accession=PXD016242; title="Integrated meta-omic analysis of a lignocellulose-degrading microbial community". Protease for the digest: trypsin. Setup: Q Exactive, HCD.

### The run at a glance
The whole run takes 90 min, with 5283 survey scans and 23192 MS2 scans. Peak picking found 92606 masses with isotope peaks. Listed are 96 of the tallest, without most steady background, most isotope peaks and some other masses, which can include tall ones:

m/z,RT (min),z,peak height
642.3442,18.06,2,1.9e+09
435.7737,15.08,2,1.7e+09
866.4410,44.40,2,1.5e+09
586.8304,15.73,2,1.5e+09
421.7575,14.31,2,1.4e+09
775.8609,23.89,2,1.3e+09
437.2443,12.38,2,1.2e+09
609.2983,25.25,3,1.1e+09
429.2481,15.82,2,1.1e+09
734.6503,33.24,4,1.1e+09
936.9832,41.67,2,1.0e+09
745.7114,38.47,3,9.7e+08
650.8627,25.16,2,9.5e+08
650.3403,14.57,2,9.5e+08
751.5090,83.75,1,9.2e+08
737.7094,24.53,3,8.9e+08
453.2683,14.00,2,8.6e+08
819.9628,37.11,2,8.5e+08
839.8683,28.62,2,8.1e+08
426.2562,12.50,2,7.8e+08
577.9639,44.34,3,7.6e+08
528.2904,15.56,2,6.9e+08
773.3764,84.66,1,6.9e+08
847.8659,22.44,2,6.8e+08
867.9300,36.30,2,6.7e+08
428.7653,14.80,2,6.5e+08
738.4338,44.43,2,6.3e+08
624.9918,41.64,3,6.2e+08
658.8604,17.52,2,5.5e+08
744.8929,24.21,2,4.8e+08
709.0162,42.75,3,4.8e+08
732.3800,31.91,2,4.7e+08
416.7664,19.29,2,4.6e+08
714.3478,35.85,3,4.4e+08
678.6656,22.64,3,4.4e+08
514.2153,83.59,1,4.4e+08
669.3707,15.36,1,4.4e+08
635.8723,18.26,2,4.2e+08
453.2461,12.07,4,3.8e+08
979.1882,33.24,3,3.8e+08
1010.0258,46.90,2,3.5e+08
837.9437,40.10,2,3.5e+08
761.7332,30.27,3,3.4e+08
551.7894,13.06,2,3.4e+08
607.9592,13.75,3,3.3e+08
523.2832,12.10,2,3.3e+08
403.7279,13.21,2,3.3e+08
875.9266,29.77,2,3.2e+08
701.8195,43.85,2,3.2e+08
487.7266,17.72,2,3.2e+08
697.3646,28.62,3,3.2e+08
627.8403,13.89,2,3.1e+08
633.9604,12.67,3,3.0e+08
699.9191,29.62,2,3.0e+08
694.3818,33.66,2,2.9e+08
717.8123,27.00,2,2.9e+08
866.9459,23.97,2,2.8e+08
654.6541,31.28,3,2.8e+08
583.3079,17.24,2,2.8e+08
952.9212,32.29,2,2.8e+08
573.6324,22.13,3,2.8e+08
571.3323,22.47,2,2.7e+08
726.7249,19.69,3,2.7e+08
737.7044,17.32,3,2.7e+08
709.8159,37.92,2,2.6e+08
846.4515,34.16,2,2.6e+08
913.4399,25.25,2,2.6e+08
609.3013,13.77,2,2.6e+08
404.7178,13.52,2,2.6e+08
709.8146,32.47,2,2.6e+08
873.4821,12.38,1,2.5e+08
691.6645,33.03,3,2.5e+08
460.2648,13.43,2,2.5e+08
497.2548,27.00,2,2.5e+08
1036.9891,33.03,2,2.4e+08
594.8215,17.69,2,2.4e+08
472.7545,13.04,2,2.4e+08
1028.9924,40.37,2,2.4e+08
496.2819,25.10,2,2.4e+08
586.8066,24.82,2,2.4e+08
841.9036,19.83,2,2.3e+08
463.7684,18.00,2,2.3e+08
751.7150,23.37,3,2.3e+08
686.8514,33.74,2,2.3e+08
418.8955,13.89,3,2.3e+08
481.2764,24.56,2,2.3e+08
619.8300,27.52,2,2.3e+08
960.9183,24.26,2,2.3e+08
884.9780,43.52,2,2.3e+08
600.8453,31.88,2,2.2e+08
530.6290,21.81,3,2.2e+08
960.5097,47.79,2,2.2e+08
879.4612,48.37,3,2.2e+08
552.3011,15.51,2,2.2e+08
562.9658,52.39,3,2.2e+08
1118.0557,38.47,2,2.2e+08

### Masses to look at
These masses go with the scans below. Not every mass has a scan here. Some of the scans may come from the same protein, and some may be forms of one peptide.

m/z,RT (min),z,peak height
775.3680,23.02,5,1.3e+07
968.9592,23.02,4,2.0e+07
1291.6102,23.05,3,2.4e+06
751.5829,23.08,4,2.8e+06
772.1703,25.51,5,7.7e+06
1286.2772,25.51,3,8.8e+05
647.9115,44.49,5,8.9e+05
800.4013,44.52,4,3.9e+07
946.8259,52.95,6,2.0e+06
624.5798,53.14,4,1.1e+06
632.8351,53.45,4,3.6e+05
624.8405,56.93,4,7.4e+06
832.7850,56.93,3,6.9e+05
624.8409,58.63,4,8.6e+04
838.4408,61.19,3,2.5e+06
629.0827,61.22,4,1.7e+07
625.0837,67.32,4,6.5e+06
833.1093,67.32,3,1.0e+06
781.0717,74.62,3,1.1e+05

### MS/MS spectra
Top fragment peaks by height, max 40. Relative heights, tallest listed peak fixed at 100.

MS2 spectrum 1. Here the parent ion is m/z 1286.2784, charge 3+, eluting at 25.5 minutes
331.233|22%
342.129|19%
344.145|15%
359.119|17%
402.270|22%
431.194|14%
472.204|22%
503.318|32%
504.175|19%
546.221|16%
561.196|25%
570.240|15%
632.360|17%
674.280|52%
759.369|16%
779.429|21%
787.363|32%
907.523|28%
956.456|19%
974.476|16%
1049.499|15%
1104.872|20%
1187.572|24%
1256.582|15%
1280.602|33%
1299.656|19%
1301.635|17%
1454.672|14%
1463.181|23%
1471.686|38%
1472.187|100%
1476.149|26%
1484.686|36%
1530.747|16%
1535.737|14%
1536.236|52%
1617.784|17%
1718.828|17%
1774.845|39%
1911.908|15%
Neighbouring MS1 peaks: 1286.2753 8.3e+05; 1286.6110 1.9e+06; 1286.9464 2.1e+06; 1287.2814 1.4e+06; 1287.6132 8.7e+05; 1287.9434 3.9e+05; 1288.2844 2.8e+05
Call: MAIDDAGIKPEDIDYINAHGTSTEYNDKFETAAIK
Match probability: 90%
Annotation:
| m/z | ion |
|---|---|
| 331.233 | y3 +AIK |
| 402.270 | y4 +A |
| 503.318 | y5 +T |
| 632.360 | y6 +E |
| 779.429 | y7 +F |
| 907.523 | y8 +K |
| 1299.656 | y11 +YND |
| 1774.845 | y16 |
| 1911.908 | y17 +H |
| 956.456 | y17²⁺ |
| 1471.686 | y26²⁺ |
| 1535.737 | y27²⁺ +K |
| 431.194 | b4 |
| 546.221 | b5 +D |
| 674.280 | b7 +AG |
| 787.363 | b8 +I |
| 1256.582 | b12 |
| 1484.686 | b14 +ID |
| 1463.181 | y26-NH3²⁺ |
| 759.369 | a8 |
| 1280.602 | parent-NH3³⁺ |
| 342.129 | internal PED |
| 344.145 | internal IDD |
| 359.119 | internal DDAG |
| 570.240 | internal PEDID |
| 1472.187 | y26²⁺+i |

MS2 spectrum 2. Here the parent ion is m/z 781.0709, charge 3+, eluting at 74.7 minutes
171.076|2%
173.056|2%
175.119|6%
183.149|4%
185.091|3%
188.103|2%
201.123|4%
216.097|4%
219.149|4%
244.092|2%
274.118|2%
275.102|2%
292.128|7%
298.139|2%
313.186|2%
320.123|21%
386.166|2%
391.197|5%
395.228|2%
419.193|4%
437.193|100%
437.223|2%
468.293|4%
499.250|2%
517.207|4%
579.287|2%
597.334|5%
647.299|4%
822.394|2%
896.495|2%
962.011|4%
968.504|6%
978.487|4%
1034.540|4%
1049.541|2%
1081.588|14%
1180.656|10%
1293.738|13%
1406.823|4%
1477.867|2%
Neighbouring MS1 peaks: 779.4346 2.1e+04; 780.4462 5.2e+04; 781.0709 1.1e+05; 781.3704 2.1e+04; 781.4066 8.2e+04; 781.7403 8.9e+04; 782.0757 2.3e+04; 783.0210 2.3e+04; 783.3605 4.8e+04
Call: N(+0.98)GFVMGEGAAILVLEELEHALK
Match probability: 95%
Annotation:
| m/z | ion |
|---|---|
| 468.293 | y4 |
| 597.334 | y5 +E |
| 968.504 | y8 +EEL |
| 1081.588 | y9 +L |
| 1180.656 | y10 +V |
| 1293.738 | y11 +L |
| 1406.823 | y12 +I |
| 1477.867 | y13 +A |
| 896.495 | y17²⁺ |
| 962.011 | y18²⁺ +M |
| 173.056 | b2 +N(+0.98)G |
| 320.123 | b3 +F |
| 419.193 | b4 +V |
| 292.128 | a3 |
| 391.197 | a4 |
| 244.092 | internal GEG |
| 313.186 | internal GAAI |

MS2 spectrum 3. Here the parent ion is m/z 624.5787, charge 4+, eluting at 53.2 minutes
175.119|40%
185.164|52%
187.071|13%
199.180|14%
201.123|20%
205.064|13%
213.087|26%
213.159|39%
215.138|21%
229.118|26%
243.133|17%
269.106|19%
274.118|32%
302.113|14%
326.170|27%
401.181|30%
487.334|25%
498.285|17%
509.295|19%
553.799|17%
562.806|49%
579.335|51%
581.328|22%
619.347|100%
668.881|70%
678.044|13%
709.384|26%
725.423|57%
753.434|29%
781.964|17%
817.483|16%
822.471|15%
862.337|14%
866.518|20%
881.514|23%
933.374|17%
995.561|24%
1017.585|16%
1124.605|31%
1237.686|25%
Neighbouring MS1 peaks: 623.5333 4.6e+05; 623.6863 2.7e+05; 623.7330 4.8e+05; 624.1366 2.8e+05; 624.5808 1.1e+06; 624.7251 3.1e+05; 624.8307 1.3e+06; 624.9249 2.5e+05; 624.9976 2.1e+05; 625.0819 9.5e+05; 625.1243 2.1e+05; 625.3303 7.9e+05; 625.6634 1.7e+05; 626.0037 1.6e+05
Call: N(-17.03)GFVM(+15.99)GEGAAILVLEELEHALKR
Match probability: 70%
Annotation:
| m/z | ion |
|---|---|
| 175.119 | y1 +R |
| 487.334 | y4 +ALK |
| 753.434 | y6 +EH |
| 866.518 | y7 +L |
| 995.561 | y8 +E |
| 498.285 | y8²⁺ |
| 1124.605 | y9 +E |
| 562.806 | y9²⁺ |
| 1237.686 | y10 +L |
| 619.347 | y10²⁺ |
| 668.881 | y11²⁺ +V |
| 725.423 | y12²⁺ +L |
| 781.964 | y13²⁺ +I |
| 817.483 | y14²⁺ +A |
| 881.514 | y16²⁺ +GA |
| 302.113 | b3 +N(-17.03)GF |
| 401.181 | b4 +V |
| 862.337 | b9 |
| 933.374 | b10 +A |
| 553.799 | y9-H2O²⁺ |
| 274.118 | a3 |
| 185.164 | internal LV-CO |
| 187.071 | internal GE |
| 205.064 | internal M(+15.99)G |
| 213.159 | internal LV |
| 215.138 | internal LE-CO |
| 243.133 | internal LE |

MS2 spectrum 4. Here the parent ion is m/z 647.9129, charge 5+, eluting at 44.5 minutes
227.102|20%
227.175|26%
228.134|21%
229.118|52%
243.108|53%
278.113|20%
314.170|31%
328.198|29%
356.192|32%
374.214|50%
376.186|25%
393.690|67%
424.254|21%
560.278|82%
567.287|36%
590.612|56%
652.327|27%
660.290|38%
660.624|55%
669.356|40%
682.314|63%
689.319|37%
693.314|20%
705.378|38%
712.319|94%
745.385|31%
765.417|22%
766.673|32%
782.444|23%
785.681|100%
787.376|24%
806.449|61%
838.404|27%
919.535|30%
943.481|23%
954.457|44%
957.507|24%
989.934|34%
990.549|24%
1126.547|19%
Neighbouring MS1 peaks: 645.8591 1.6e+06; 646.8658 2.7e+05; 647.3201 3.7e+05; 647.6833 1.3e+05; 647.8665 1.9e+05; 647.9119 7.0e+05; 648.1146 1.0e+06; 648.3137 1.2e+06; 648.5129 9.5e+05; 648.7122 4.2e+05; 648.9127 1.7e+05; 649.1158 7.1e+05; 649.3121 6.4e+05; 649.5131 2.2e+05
Call: GANILAEIVGYGVTNDAYHITAPAPEGEGAAR with a calcium ion in place of two protons (+37.947 Da) (unlocalised)
Match probability: 40%
Annotation:
| m/z | ion |
|---|---|
| 374.214 | y4 |
| 560.278 | y6 +GE |
| 689.319 | y7 +E |
| 393.690 | y8²⁺ +P |
| 954.457 | y10 +PA |
| 1126.547 | y12 +TA |
| 989.934 | y19²⁺ |
| 660.290 | y19³⁺ |
| 693.314 | y20³⁺ +V |
| 712.319 | y21³⁺ +G |
| 766.673 | y22³⁺ +Y |
| 785.681 | y23³⁺ +G |
| 243.108 | b3 +GAN |
| 356.192 | b4 +I |
| 669.356 | b7 +LAE |
| 782.444 | b8 +I |
| 652.327 | b7-NH3 |
| 765.417 | b8-NH3 |
| 328.198 | a4 |
| 227.102 | internal PE |
| 227.175 | internal IL |
| 228.134 | internal NI |
| 278.113 | internal GYG |
| 314.170 | internal LAE |
| 660.624 | y19³⁺+i |

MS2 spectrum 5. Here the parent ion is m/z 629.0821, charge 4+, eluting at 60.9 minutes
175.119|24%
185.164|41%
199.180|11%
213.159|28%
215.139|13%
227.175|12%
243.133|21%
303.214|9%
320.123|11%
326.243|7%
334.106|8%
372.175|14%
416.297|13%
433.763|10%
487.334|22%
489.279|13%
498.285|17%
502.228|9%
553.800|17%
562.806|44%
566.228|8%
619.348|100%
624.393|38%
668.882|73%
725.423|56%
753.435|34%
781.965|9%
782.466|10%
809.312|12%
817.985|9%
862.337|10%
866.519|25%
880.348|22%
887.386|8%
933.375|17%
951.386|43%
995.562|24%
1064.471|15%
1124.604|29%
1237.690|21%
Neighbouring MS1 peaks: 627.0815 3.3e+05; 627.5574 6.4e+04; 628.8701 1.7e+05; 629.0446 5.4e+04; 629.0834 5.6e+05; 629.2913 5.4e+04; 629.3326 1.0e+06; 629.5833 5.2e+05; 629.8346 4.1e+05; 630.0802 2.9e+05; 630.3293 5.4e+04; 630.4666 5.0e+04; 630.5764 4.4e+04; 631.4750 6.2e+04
Call: N(+0.98)GFVM(+15.99)GEGAAILVLEELEHALKR
Match probability: 98%
Annotation:
| m/z | ion |
|---|---|
| 175.119 | y1 +R |
| 303.214 | y2 +K |
| 416.297 | y3 +L |
| 487.334 | y4 +A |
| 624.393 | y5 +H |
| 753.435 | y6 +E |
| 866.519 | y7 +L |
| 433.763 | y7²⁺ |
| 995.562 | y8 +E |
| 498.285 | y8²⁺ |
| 1124.604 | y9 +E |
| 562.806 | y9²⁺ |
| 1237.690 | y10 +L |
| 619.348 | y10²⁺ |
| 668.882 | y11²⁺ +V |
| 725.423 | y12²⁺ +L |
| 781.965 | y13²⁺ +I |
| 320.123 | b3 +N(+0.98)GF |
| 566.228 | b5 +VM(+15.99) |
| 809.312 | b8 +GEG |
| 880.348 | b9 +A |
| 951.386 | b10 +A |
| 1064.471 | b11 +I |
| 489.279 | y8-H2O²⁺ |
| 553.800 | y9-H2O²⁺ |
| 502.228 | b5-CH4SO |
| 862.337 | b9-H2O |
| 887.386 | b10-CH4SO |
| 933.375 | b10-H2O |
| 185.164 | internal LV-CO |
| 199.180 | internal IL-CO |
| 213.159 | internal LV |
| 215.139 | internal LE-CO |
| 227.175 | internal IL |
| 243.133 | internal LE |
| 326.243 | internal ILV |
| 334.106 | internal M(+15.99)GE |
| 372.175 | internal LEE |
| 782.466 | y13²⁺+i |

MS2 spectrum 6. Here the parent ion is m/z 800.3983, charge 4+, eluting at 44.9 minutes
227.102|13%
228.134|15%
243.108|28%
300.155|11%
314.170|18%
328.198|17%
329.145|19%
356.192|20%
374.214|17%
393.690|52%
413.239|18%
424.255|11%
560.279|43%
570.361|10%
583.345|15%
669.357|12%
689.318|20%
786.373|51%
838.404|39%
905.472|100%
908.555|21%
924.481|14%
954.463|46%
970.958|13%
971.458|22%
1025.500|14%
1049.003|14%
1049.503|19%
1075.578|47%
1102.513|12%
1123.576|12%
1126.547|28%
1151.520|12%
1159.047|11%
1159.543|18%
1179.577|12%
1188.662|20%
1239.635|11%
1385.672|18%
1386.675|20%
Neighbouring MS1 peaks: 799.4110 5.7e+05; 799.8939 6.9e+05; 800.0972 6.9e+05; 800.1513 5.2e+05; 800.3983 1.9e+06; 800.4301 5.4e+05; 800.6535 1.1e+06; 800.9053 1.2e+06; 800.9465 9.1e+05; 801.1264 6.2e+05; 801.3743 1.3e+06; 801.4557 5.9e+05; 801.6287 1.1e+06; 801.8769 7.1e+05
Call: GANILAEIVGYGVTNDAYHITAPAPEGEGAAR picked at isotope +1
Match probability: 55%
Runners-up: GANILAEIVGYGVTN(+0.98)DAYHITAPAPEGEGAAR 15%
The extra dalton could be deamidation or an isotope peak.
Annotation, assuming the first:
| m/z | ion |
|---|---|
| 374.214 | y4 |
| 560.279 | y6 +GE |
| 689.318 | y7 +E |
| 786.373 | y8 +P |
| 393.690 | y8²⁺ |
| 954.463 | y10 +PA |
| 1025.500 | y11 +A |
| 1126.547 | y12 +T |
| 1239.635 | y13 +I |
| 970.958 | y19²⁺ |
| 1049.003 | y21²⁺ +GV |
| 1159.047 | y23²⁺ +GY |
| 243.108 | b3 +GAN |
| 356.192 | b4 +I |
| 669.357 | b7 +LAE |
| 328.198 | a4 |
| 227.102 | internal PE |
| 228.134 | internal NI |
| 314.170 | internal LAE |
| 329.145 | internal EGAA |
| 413.239 | internal AEIV |
| 971.458 | y19²⁺+i |
| 1049.503 | y21²⁺+i |
| 1159.543 | y23²⁺+i |

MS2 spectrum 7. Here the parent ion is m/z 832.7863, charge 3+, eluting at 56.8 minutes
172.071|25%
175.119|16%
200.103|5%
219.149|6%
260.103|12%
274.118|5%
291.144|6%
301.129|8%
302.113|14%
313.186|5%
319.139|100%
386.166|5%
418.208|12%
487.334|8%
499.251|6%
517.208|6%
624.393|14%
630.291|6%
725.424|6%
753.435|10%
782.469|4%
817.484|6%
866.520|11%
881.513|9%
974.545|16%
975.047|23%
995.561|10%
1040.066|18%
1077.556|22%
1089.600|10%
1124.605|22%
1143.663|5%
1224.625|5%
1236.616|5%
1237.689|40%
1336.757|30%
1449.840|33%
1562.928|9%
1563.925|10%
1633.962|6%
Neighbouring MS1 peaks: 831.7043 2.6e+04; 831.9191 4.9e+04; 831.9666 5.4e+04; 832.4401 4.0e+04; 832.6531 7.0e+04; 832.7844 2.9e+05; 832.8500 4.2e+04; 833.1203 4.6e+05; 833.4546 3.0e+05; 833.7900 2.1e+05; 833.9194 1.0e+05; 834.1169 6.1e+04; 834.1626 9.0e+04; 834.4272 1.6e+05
Against scan 5, the neutral mass is about 16.96 Da lighter. Shared peaks include scan 5's y4, y5, y6, y7, y8, y9, y10 and y12²⁺.
Call: NGFVMGEGAAILVLEELEHALKR
Match probability: 90%
Annotation:
| m/z | ion |
|---|---|
| 175.119 | y1 +R |
| 487.334 | y4 +ALK |
| 624.393 | y5 +H |
| 753.435 | y6 +E |
| 866.520 | y7 +L |
| 995.561 | y8 +E |
| 1124.605 | y9 +E |
| 1237.689 | y10 +L |
| 1336.757 | y11 +V |
| 1449.840 | y12 +L |
| 725.424 | y12²⁺ |
| 1562.928 | y13 +I |
| 1633.962 | y14 +A |
| 817.484 | y14²⁺ |
| 881.513 | y16²⁺ +GA |
| 974.545 | y18²⁺ +GE |
| 1040.066 | y19²⁺ +M |
| 1089.600 | y20²⁺ +V |
| 172.071 | b2 +NG |
| 319.139 | b3 +F |
| 418.208 | b4 +V |
| 301.129 | b3-H2O |
| 302.113 | b3-NH3 |
| 291.144 | a3 |
| 200.103 | internal GAA |
| 313.186 | internal GAAI |
| 975.047 | y18²⁺+i |
| 1563.925 | y13+i |

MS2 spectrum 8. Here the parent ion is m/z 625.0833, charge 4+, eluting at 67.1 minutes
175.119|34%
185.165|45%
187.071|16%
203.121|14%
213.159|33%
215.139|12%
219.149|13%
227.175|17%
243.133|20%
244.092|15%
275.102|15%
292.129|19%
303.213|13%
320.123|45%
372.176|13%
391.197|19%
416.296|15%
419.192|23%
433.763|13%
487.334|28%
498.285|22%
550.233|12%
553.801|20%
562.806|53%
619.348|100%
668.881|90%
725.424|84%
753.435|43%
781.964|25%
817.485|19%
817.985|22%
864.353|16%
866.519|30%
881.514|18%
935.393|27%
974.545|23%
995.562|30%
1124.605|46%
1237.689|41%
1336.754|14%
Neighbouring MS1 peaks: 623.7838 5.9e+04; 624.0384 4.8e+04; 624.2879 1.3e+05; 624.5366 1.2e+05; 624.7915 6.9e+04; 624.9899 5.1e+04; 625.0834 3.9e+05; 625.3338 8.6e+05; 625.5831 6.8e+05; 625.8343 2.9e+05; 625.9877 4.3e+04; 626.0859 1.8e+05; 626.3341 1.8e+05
Against scan 7, the neutral mass is about 0.97 Da heavier. Recurring here: scan 7's y8, y9, y10, y11, y12²⁺, y14²⁺, y16²⁺ and y18²⁺.
Call: N(+0.98)GFVMGEGAAILVLEELEHALKR
Match probability: 95%
Annotation:
| m/z | ion |
|---|---|
| 175.119 | y1 +R |
| 303.213 | y2 +K |
| 416.296 | y3 +L |
| 487.334 | y4 +A |
| 753.435 | y6 +EH |
| 866.519 | y7 +L |
| 433.763 | y7²⁺ |
| 995.562 | y8 +E |
| 498.285 | y8²⁺ |
| 1124.605 | y9 +E |
| 562.806 | y9²⁺ |
| 1237.689 | y10 +L |
| 619.348 | y10²⁺ |
| 1336.754 | y11 +V |
| 668.881 | y11²⁺ |
| 725.424 | y12²⁺ +L |
| 781.964 | y13²⁺ +I |
| 817.485 | y14²⁺ +A |
| 881.514 | y16²⁺ +GA |
| 974.545 | y18²⁺ +GE |
| 320.123 | b3 +N(+0.98)GF |
| 419.192 | b4 +V |
| 550.233 | b5 +M |
| 864.353 | b9 |
| 935.393 | b10 +A |
| 553.801 | y9-H2O²⁺ |
| 292.129 | a3 |
| 391.197 | a4 |
| 185.165 | internal LV-CO |
| 187.071 | internal GE |
| 213.159 | internal LV |
| 215.139 | internal LE-CO |
| 227.175 | internal IL |
| 243.133 | internal LE |
| 244.092 | internal GEG |
| 372.176 | internal LEE |
| 817.985 | y14²⁺+i |

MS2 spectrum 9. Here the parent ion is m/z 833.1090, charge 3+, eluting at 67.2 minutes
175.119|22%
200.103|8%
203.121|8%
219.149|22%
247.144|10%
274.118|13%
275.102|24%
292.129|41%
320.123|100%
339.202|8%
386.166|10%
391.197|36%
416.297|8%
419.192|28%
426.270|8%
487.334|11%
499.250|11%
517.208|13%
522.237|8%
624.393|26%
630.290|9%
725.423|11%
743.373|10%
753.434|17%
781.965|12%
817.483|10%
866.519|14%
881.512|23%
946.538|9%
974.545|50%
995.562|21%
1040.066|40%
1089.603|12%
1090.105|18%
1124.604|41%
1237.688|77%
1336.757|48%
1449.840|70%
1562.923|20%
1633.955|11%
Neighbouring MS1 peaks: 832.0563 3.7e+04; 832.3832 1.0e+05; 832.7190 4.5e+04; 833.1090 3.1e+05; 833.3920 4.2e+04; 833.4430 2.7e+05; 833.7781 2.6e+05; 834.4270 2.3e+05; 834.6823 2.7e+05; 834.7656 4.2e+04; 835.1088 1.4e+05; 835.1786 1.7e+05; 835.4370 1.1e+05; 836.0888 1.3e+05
The same neutral mass as scan 8, at another charge and at about the same time. Shared peaks include that scan's y9, y10, y11, y12²⁺, y13²⁺, y14²⁺, y16²⁺ and y18²⁺.
Call: N(+0.98)GFVMGEGAAILVLEELEHALKR
Match probability: 95%
Annotation:
| m/z | ion |
|---|---|
| 175.119 | y1 +R |
| 416.297 | y3 +LK |
| 487.334 | y4 +A |
| 624.393 | y5 +H |
| 753.434 | y6 +E |
| 866.519 | y7 +L |
| 995.562 | y8 +E |
| 1124.604 | y9 +E |
| 1237.688 | y10 +L |
| 1336.757 | y11 +V |
| 1449.840 | y12 +L |
| 725.423 | y12²⁺ |
| 1562.923 | y13 +I |
| 781.965 | y13²⁺ |
| 1633.955 | y14 +A |
| 817.483 | y14²⁺ |
| 881.512 | y16²⁺ +GA |
| 974.545 | y18²⁺ +GE |
| 1040.066 | y19²⁺ +M |
| 1089.603 | y20²⁺ +V |
| 320.123 | b3 +N(+0.98)GF |
| 419.192 | b4 +V |
| 292.129 | a3 |
| 391.197 | a4 |
| 200.103 | internal GAA |
| 219.149 | internal FV-CO |
| 247.144 | internal FV |
| 1090.105 | y20²⁺+i |

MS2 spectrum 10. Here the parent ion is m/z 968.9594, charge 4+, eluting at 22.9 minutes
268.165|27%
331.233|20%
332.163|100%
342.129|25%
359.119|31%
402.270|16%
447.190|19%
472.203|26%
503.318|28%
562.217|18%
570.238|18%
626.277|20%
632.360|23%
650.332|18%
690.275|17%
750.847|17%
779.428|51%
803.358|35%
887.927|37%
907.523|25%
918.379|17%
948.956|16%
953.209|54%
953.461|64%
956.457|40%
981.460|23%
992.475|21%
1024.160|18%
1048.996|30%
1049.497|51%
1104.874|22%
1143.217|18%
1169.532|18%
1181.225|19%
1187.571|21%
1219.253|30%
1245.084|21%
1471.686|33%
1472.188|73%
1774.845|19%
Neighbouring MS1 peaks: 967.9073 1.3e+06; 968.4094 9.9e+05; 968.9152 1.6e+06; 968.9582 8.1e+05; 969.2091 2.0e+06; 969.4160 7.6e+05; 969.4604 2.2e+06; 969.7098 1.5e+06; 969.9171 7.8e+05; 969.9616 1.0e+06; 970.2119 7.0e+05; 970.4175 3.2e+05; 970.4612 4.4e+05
Compared with scan 1, this peptide measures about 16.00 Da heavier. Recurring here: scan 1's y4, y5, y6, y7, y8, y16, y17²⁺ and y26²⁺. Moved by the same mass: scan 1's b4 to 447.190, b5 to 562.217, b7 to 690.275, b8 to 803.358.
Call: M(+15.99)AIDDAGIKPEDIDYINAHGTSTEYNDKFETAAIK
Match probability: 99%
Annotation:
| m/z | ion |
|---|---|
| 331.233 | y3 +AIK |
| 402.270 | y4 +A |
| 503.318 | y5 +T |
| 632.360 | y6 +E |
| 779.428 | y7 +F |
| 907.523 | y8 +K |
| 650.332 | y11²⁺ +YND |
| 1774.845 | y16 |
| 887.927 | y16²⁺ |
| 956.457 | y17²⁺ +H |
| 1048.996 | y19²⁺ +NA |
| 1471.686 | y26²⁺ |
| 1024.160 | y27³⁺ +K |
| 1181.225 | y32³⁺ |
| 332.163 | b3 +M(+15.99)AI |
| 447.190 | b4 +D |
| 562.217 | b5 +D |
| 690.275 | b7 +AG |
| 803.358 | b8 +I |
| 750.847 | b14²⁺ |
| 981.460 | b18²⁺ |
| 268.165 | b3-CH4SO |
| 626.277 | b7-CH4SO |
| 342.129 | internal PED |
| 359.119 | internal DDAG |
| 570.238 | internal PEDID |
| 1049.497 | y19²⁺+i |
| 1472.188 | y26²⁺+i |

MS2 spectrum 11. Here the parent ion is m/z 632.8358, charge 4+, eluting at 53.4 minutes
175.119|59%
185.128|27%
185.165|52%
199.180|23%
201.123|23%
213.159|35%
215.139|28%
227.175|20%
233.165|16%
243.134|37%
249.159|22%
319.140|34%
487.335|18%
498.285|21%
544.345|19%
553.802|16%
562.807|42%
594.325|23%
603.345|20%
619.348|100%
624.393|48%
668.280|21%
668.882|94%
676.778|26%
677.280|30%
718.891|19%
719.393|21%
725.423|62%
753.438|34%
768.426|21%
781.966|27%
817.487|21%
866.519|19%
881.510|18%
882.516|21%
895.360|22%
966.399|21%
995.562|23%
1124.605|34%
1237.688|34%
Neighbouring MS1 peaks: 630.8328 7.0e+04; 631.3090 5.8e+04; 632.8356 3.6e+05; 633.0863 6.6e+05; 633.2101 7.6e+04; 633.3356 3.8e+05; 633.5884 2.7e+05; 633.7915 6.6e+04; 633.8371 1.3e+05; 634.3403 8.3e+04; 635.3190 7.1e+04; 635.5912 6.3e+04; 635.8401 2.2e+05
Against scan 7, the neutral mass is about 31.98 Da heavier. The peaks in common include scan 7's y6, y7, y8, y9, y10, y12²⁺, y14²⁺ and y16²⁺.
Call: NGFVM(+31.99)GEGAAILVLEELEHALKR
Match probability: 85%
Annotation:
| m/z | ion |
|---|---|
| 175.119 | y1 +R |
| 487.335 | y4 +ALK |
| 624.393 | y5 +H |
| 753.438 | y6 +E |
| 866.519 | y7 +L |
| 995.562 | y8 +E |
| 498.285 | y8²⁺ |
| 1124.605 | y9 +E |
| 562.807 | y9²⁺ |
| 1237.688 | y10 +L |
| 619.348 | y10²⁺ |
| 668.882 | y11²⁺ +V |
| 725.423 | y12²⁺ +L |
| 781.966 | y13²⁺ +I |
| 817.487 | y14²⁺ +A |
| 881.510 | y16²⁺ +GA |
| 319.140 | b3 +NGF |
| 895.360 | b9 |
| 966.399 | b10 +A |
| 553.802 | y9-H2O²⁺ |
| 185.128 | internal AI |
| 185.165 | internal LV-CO |
| 199.180 | internal IL-CO |
| 213.159 | internal LV |
| 215.139 | internal LE-CO |
| 227.175 | internal IL |
| 243.134 | internal LE |

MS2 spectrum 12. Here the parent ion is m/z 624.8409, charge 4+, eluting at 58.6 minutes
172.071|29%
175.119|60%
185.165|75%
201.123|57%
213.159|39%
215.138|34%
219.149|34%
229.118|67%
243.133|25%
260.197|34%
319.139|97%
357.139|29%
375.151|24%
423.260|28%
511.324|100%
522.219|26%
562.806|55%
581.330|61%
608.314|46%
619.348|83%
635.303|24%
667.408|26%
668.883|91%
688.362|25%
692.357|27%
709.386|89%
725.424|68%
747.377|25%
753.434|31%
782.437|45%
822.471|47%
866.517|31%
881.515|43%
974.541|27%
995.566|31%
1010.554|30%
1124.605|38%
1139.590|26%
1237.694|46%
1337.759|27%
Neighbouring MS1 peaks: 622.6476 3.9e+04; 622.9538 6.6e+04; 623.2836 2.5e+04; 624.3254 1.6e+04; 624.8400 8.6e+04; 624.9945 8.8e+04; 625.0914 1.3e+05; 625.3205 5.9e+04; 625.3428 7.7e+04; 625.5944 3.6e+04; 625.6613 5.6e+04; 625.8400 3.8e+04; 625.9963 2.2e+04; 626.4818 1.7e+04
The same neutral mass as scan 7, at another charge, but 2 min later. Recurring here: scan 7's y6, y7, y8, y9, y10, y12²⁺, y16²⁺ and y18²⁺.
Call: NGFVMGEGAAILVLEELEHALKR
Match probability: 90%
Annotation:
| m/z | ion |
|---|---|
| 175.119 | y1 +R |
| 753.434 | y6 |
| 866.517 | y7 +L |
| 995.566 | y8 +E |
| 1124.605 | y9 +E |
| 562.806 | y9²⁺ |
| 1237.694 | y10 +L |
| 619.348 | y10²⁺ |
| 668.883 | y11²⁺ +V |
| 725.424 | y12²⁺ +L |
| 881.515 | y16²⁺ |
| 974.541 | y18²⁺ +GE |
| 172.071 | b2 +NG |
| 319.139 | b3 +F |
| 185.165 | internal LV-CO |
| 213.159 | internal LV |
| 215.138 | internal LE-CO |
| 243.133 | internal LE |
Probably co-isolated: IDTSAFVESTLQSAYIK, charge 3, m/z 624.99; its peaks: b2 229.118, y2 260.197, y3 423.260, y5 581.330, b6 635.303, y6 709.386, y7 822.471, y9 1010.554, y10 1139.590

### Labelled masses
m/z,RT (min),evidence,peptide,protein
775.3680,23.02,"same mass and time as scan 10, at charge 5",M(+15.99)AIDDAGIKPEDIDYINAHGTSTEYNDKFETAAIK,3-oxoacyl-[acyl-carrier-protein] synthase 2 (A3DDY7)
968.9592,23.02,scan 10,M(+15.99)AIDDAGIKPEDIDYINAHGTSTEYNDKFETAAIK,3-oxoacyl-[acyl-carrier-protein] synthase 2 (A3DDY7)
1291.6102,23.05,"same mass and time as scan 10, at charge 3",M(+15.99)AIDDAGIKPEDIDYINAHGTSTEYNDKFETAAIK,3-oxoacyl-[acyl-carrier-protein] synthase 2 (A3DDY7)
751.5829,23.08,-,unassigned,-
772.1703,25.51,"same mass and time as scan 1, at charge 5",MAIDDAGIKPEDIDYINAHGTSTEYNDKFETAAIK,3-oxoacyl-[acyl-carrier-protein] synthase 2 (A3DDY7)
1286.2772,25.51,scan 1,MAIDDAGIKPEDIDYINAHGTSTEYNDKFETAAIK,3-oxoacyl-[acyl-carrier-protein] synthase 2 (A3DDY7)
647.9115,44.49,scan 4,GANILAEIVGYGVTNDAYHITAPAPEGEGAAR with a calcium ion in place of two protons (+37.947 Da); the site is not settled (only a guess),"3-oxoacyl-[acyl-carrier-protein] synthase 2 (A3DDY7), if the peptide is right"
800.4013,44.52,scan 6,GANILAEIVGYGVTNDAYHITAPAPEGEGAAR picked at isotope +1 (uncertain),"3-oxoacyl-[acyl-carrier-protein] synthase 2 (A3DDY7), if the peptide is right"
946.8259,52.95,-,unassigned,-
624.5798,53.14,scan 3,N(-17.03)GFVM(+15.99)GEGAAILVLEELEHALKR (uncertain),"3-oxoacyl-[acyl-carrier-protein] synthase 2 (A3DDY7), if the peptide is right"
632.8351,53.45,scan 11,NGFVM(+31.99)GEGAAILVLEELEHALKR,3-oxoacyl-[acyl-carrier-protein] synthase 2 (A3DDY7)
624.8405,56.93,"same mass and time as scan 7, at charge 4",NGFVMGEGAAILVLEELEHALKR,3-oxoacyl-[acyl-carrier-protein] synthase 2 (A3DDY7)
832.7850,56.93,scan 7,NGFVMGEGAAILVLEELEHALKR,3-oxoacyl-[acyl-carrier-protein] synthase 2 (A3DDY7)
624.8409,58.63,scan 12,NGFVMGEGAAILVLEELEHALKR,3-oxoacyl-[acyl-carrier-protein] synthase 2 (A3DDY7)
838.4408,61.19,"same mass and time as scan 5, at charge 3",N(+0.98)GFVM(+15.99)GEGAAILVLEELEHALKR,3-oxoacyl-[acyl-carrier-protein] synthase 2 (A3DDY7)
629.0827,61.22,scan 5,N(+0.98)GFVM(+15.99)GEGAAILVLEELEHALKR,3-oxoacyl-[acyl-carrier-protein] synthase 2 (A3DDY7)
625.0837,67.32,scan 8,N(+0.98)GFVMGEGAAILVLEELEHALKR,3-oxoacyl-[acyl-carrier-protein] synthase 2 (A3DDY7)
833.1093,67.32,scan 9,N(+0.98)GFVMGEGAAILVLEELEHALKR,3-oxoacyl-[acyl-carrier-protein] synthase 2 (A3DDY7)
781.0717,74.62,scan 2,N(+0.98)GFVMGEGAAILVLEELEHALK,3-oxoacyl-[acyl-carrier-protein] synthase 2 (A3DDY7)

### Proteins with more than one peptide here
- Scans 1, 2, 5, 7, 8, 9, 10, 11 and 12: 3 peptides of 3-oxoacyl-[acyl-carrier-protein] synthase 2 (Cthe_0932, A3DDY7, Acetivibrio thermocellus). These scans cover residues 226-248 and 284-318 of its 411 residues. Scans 3, 4 and 6 may belong here too.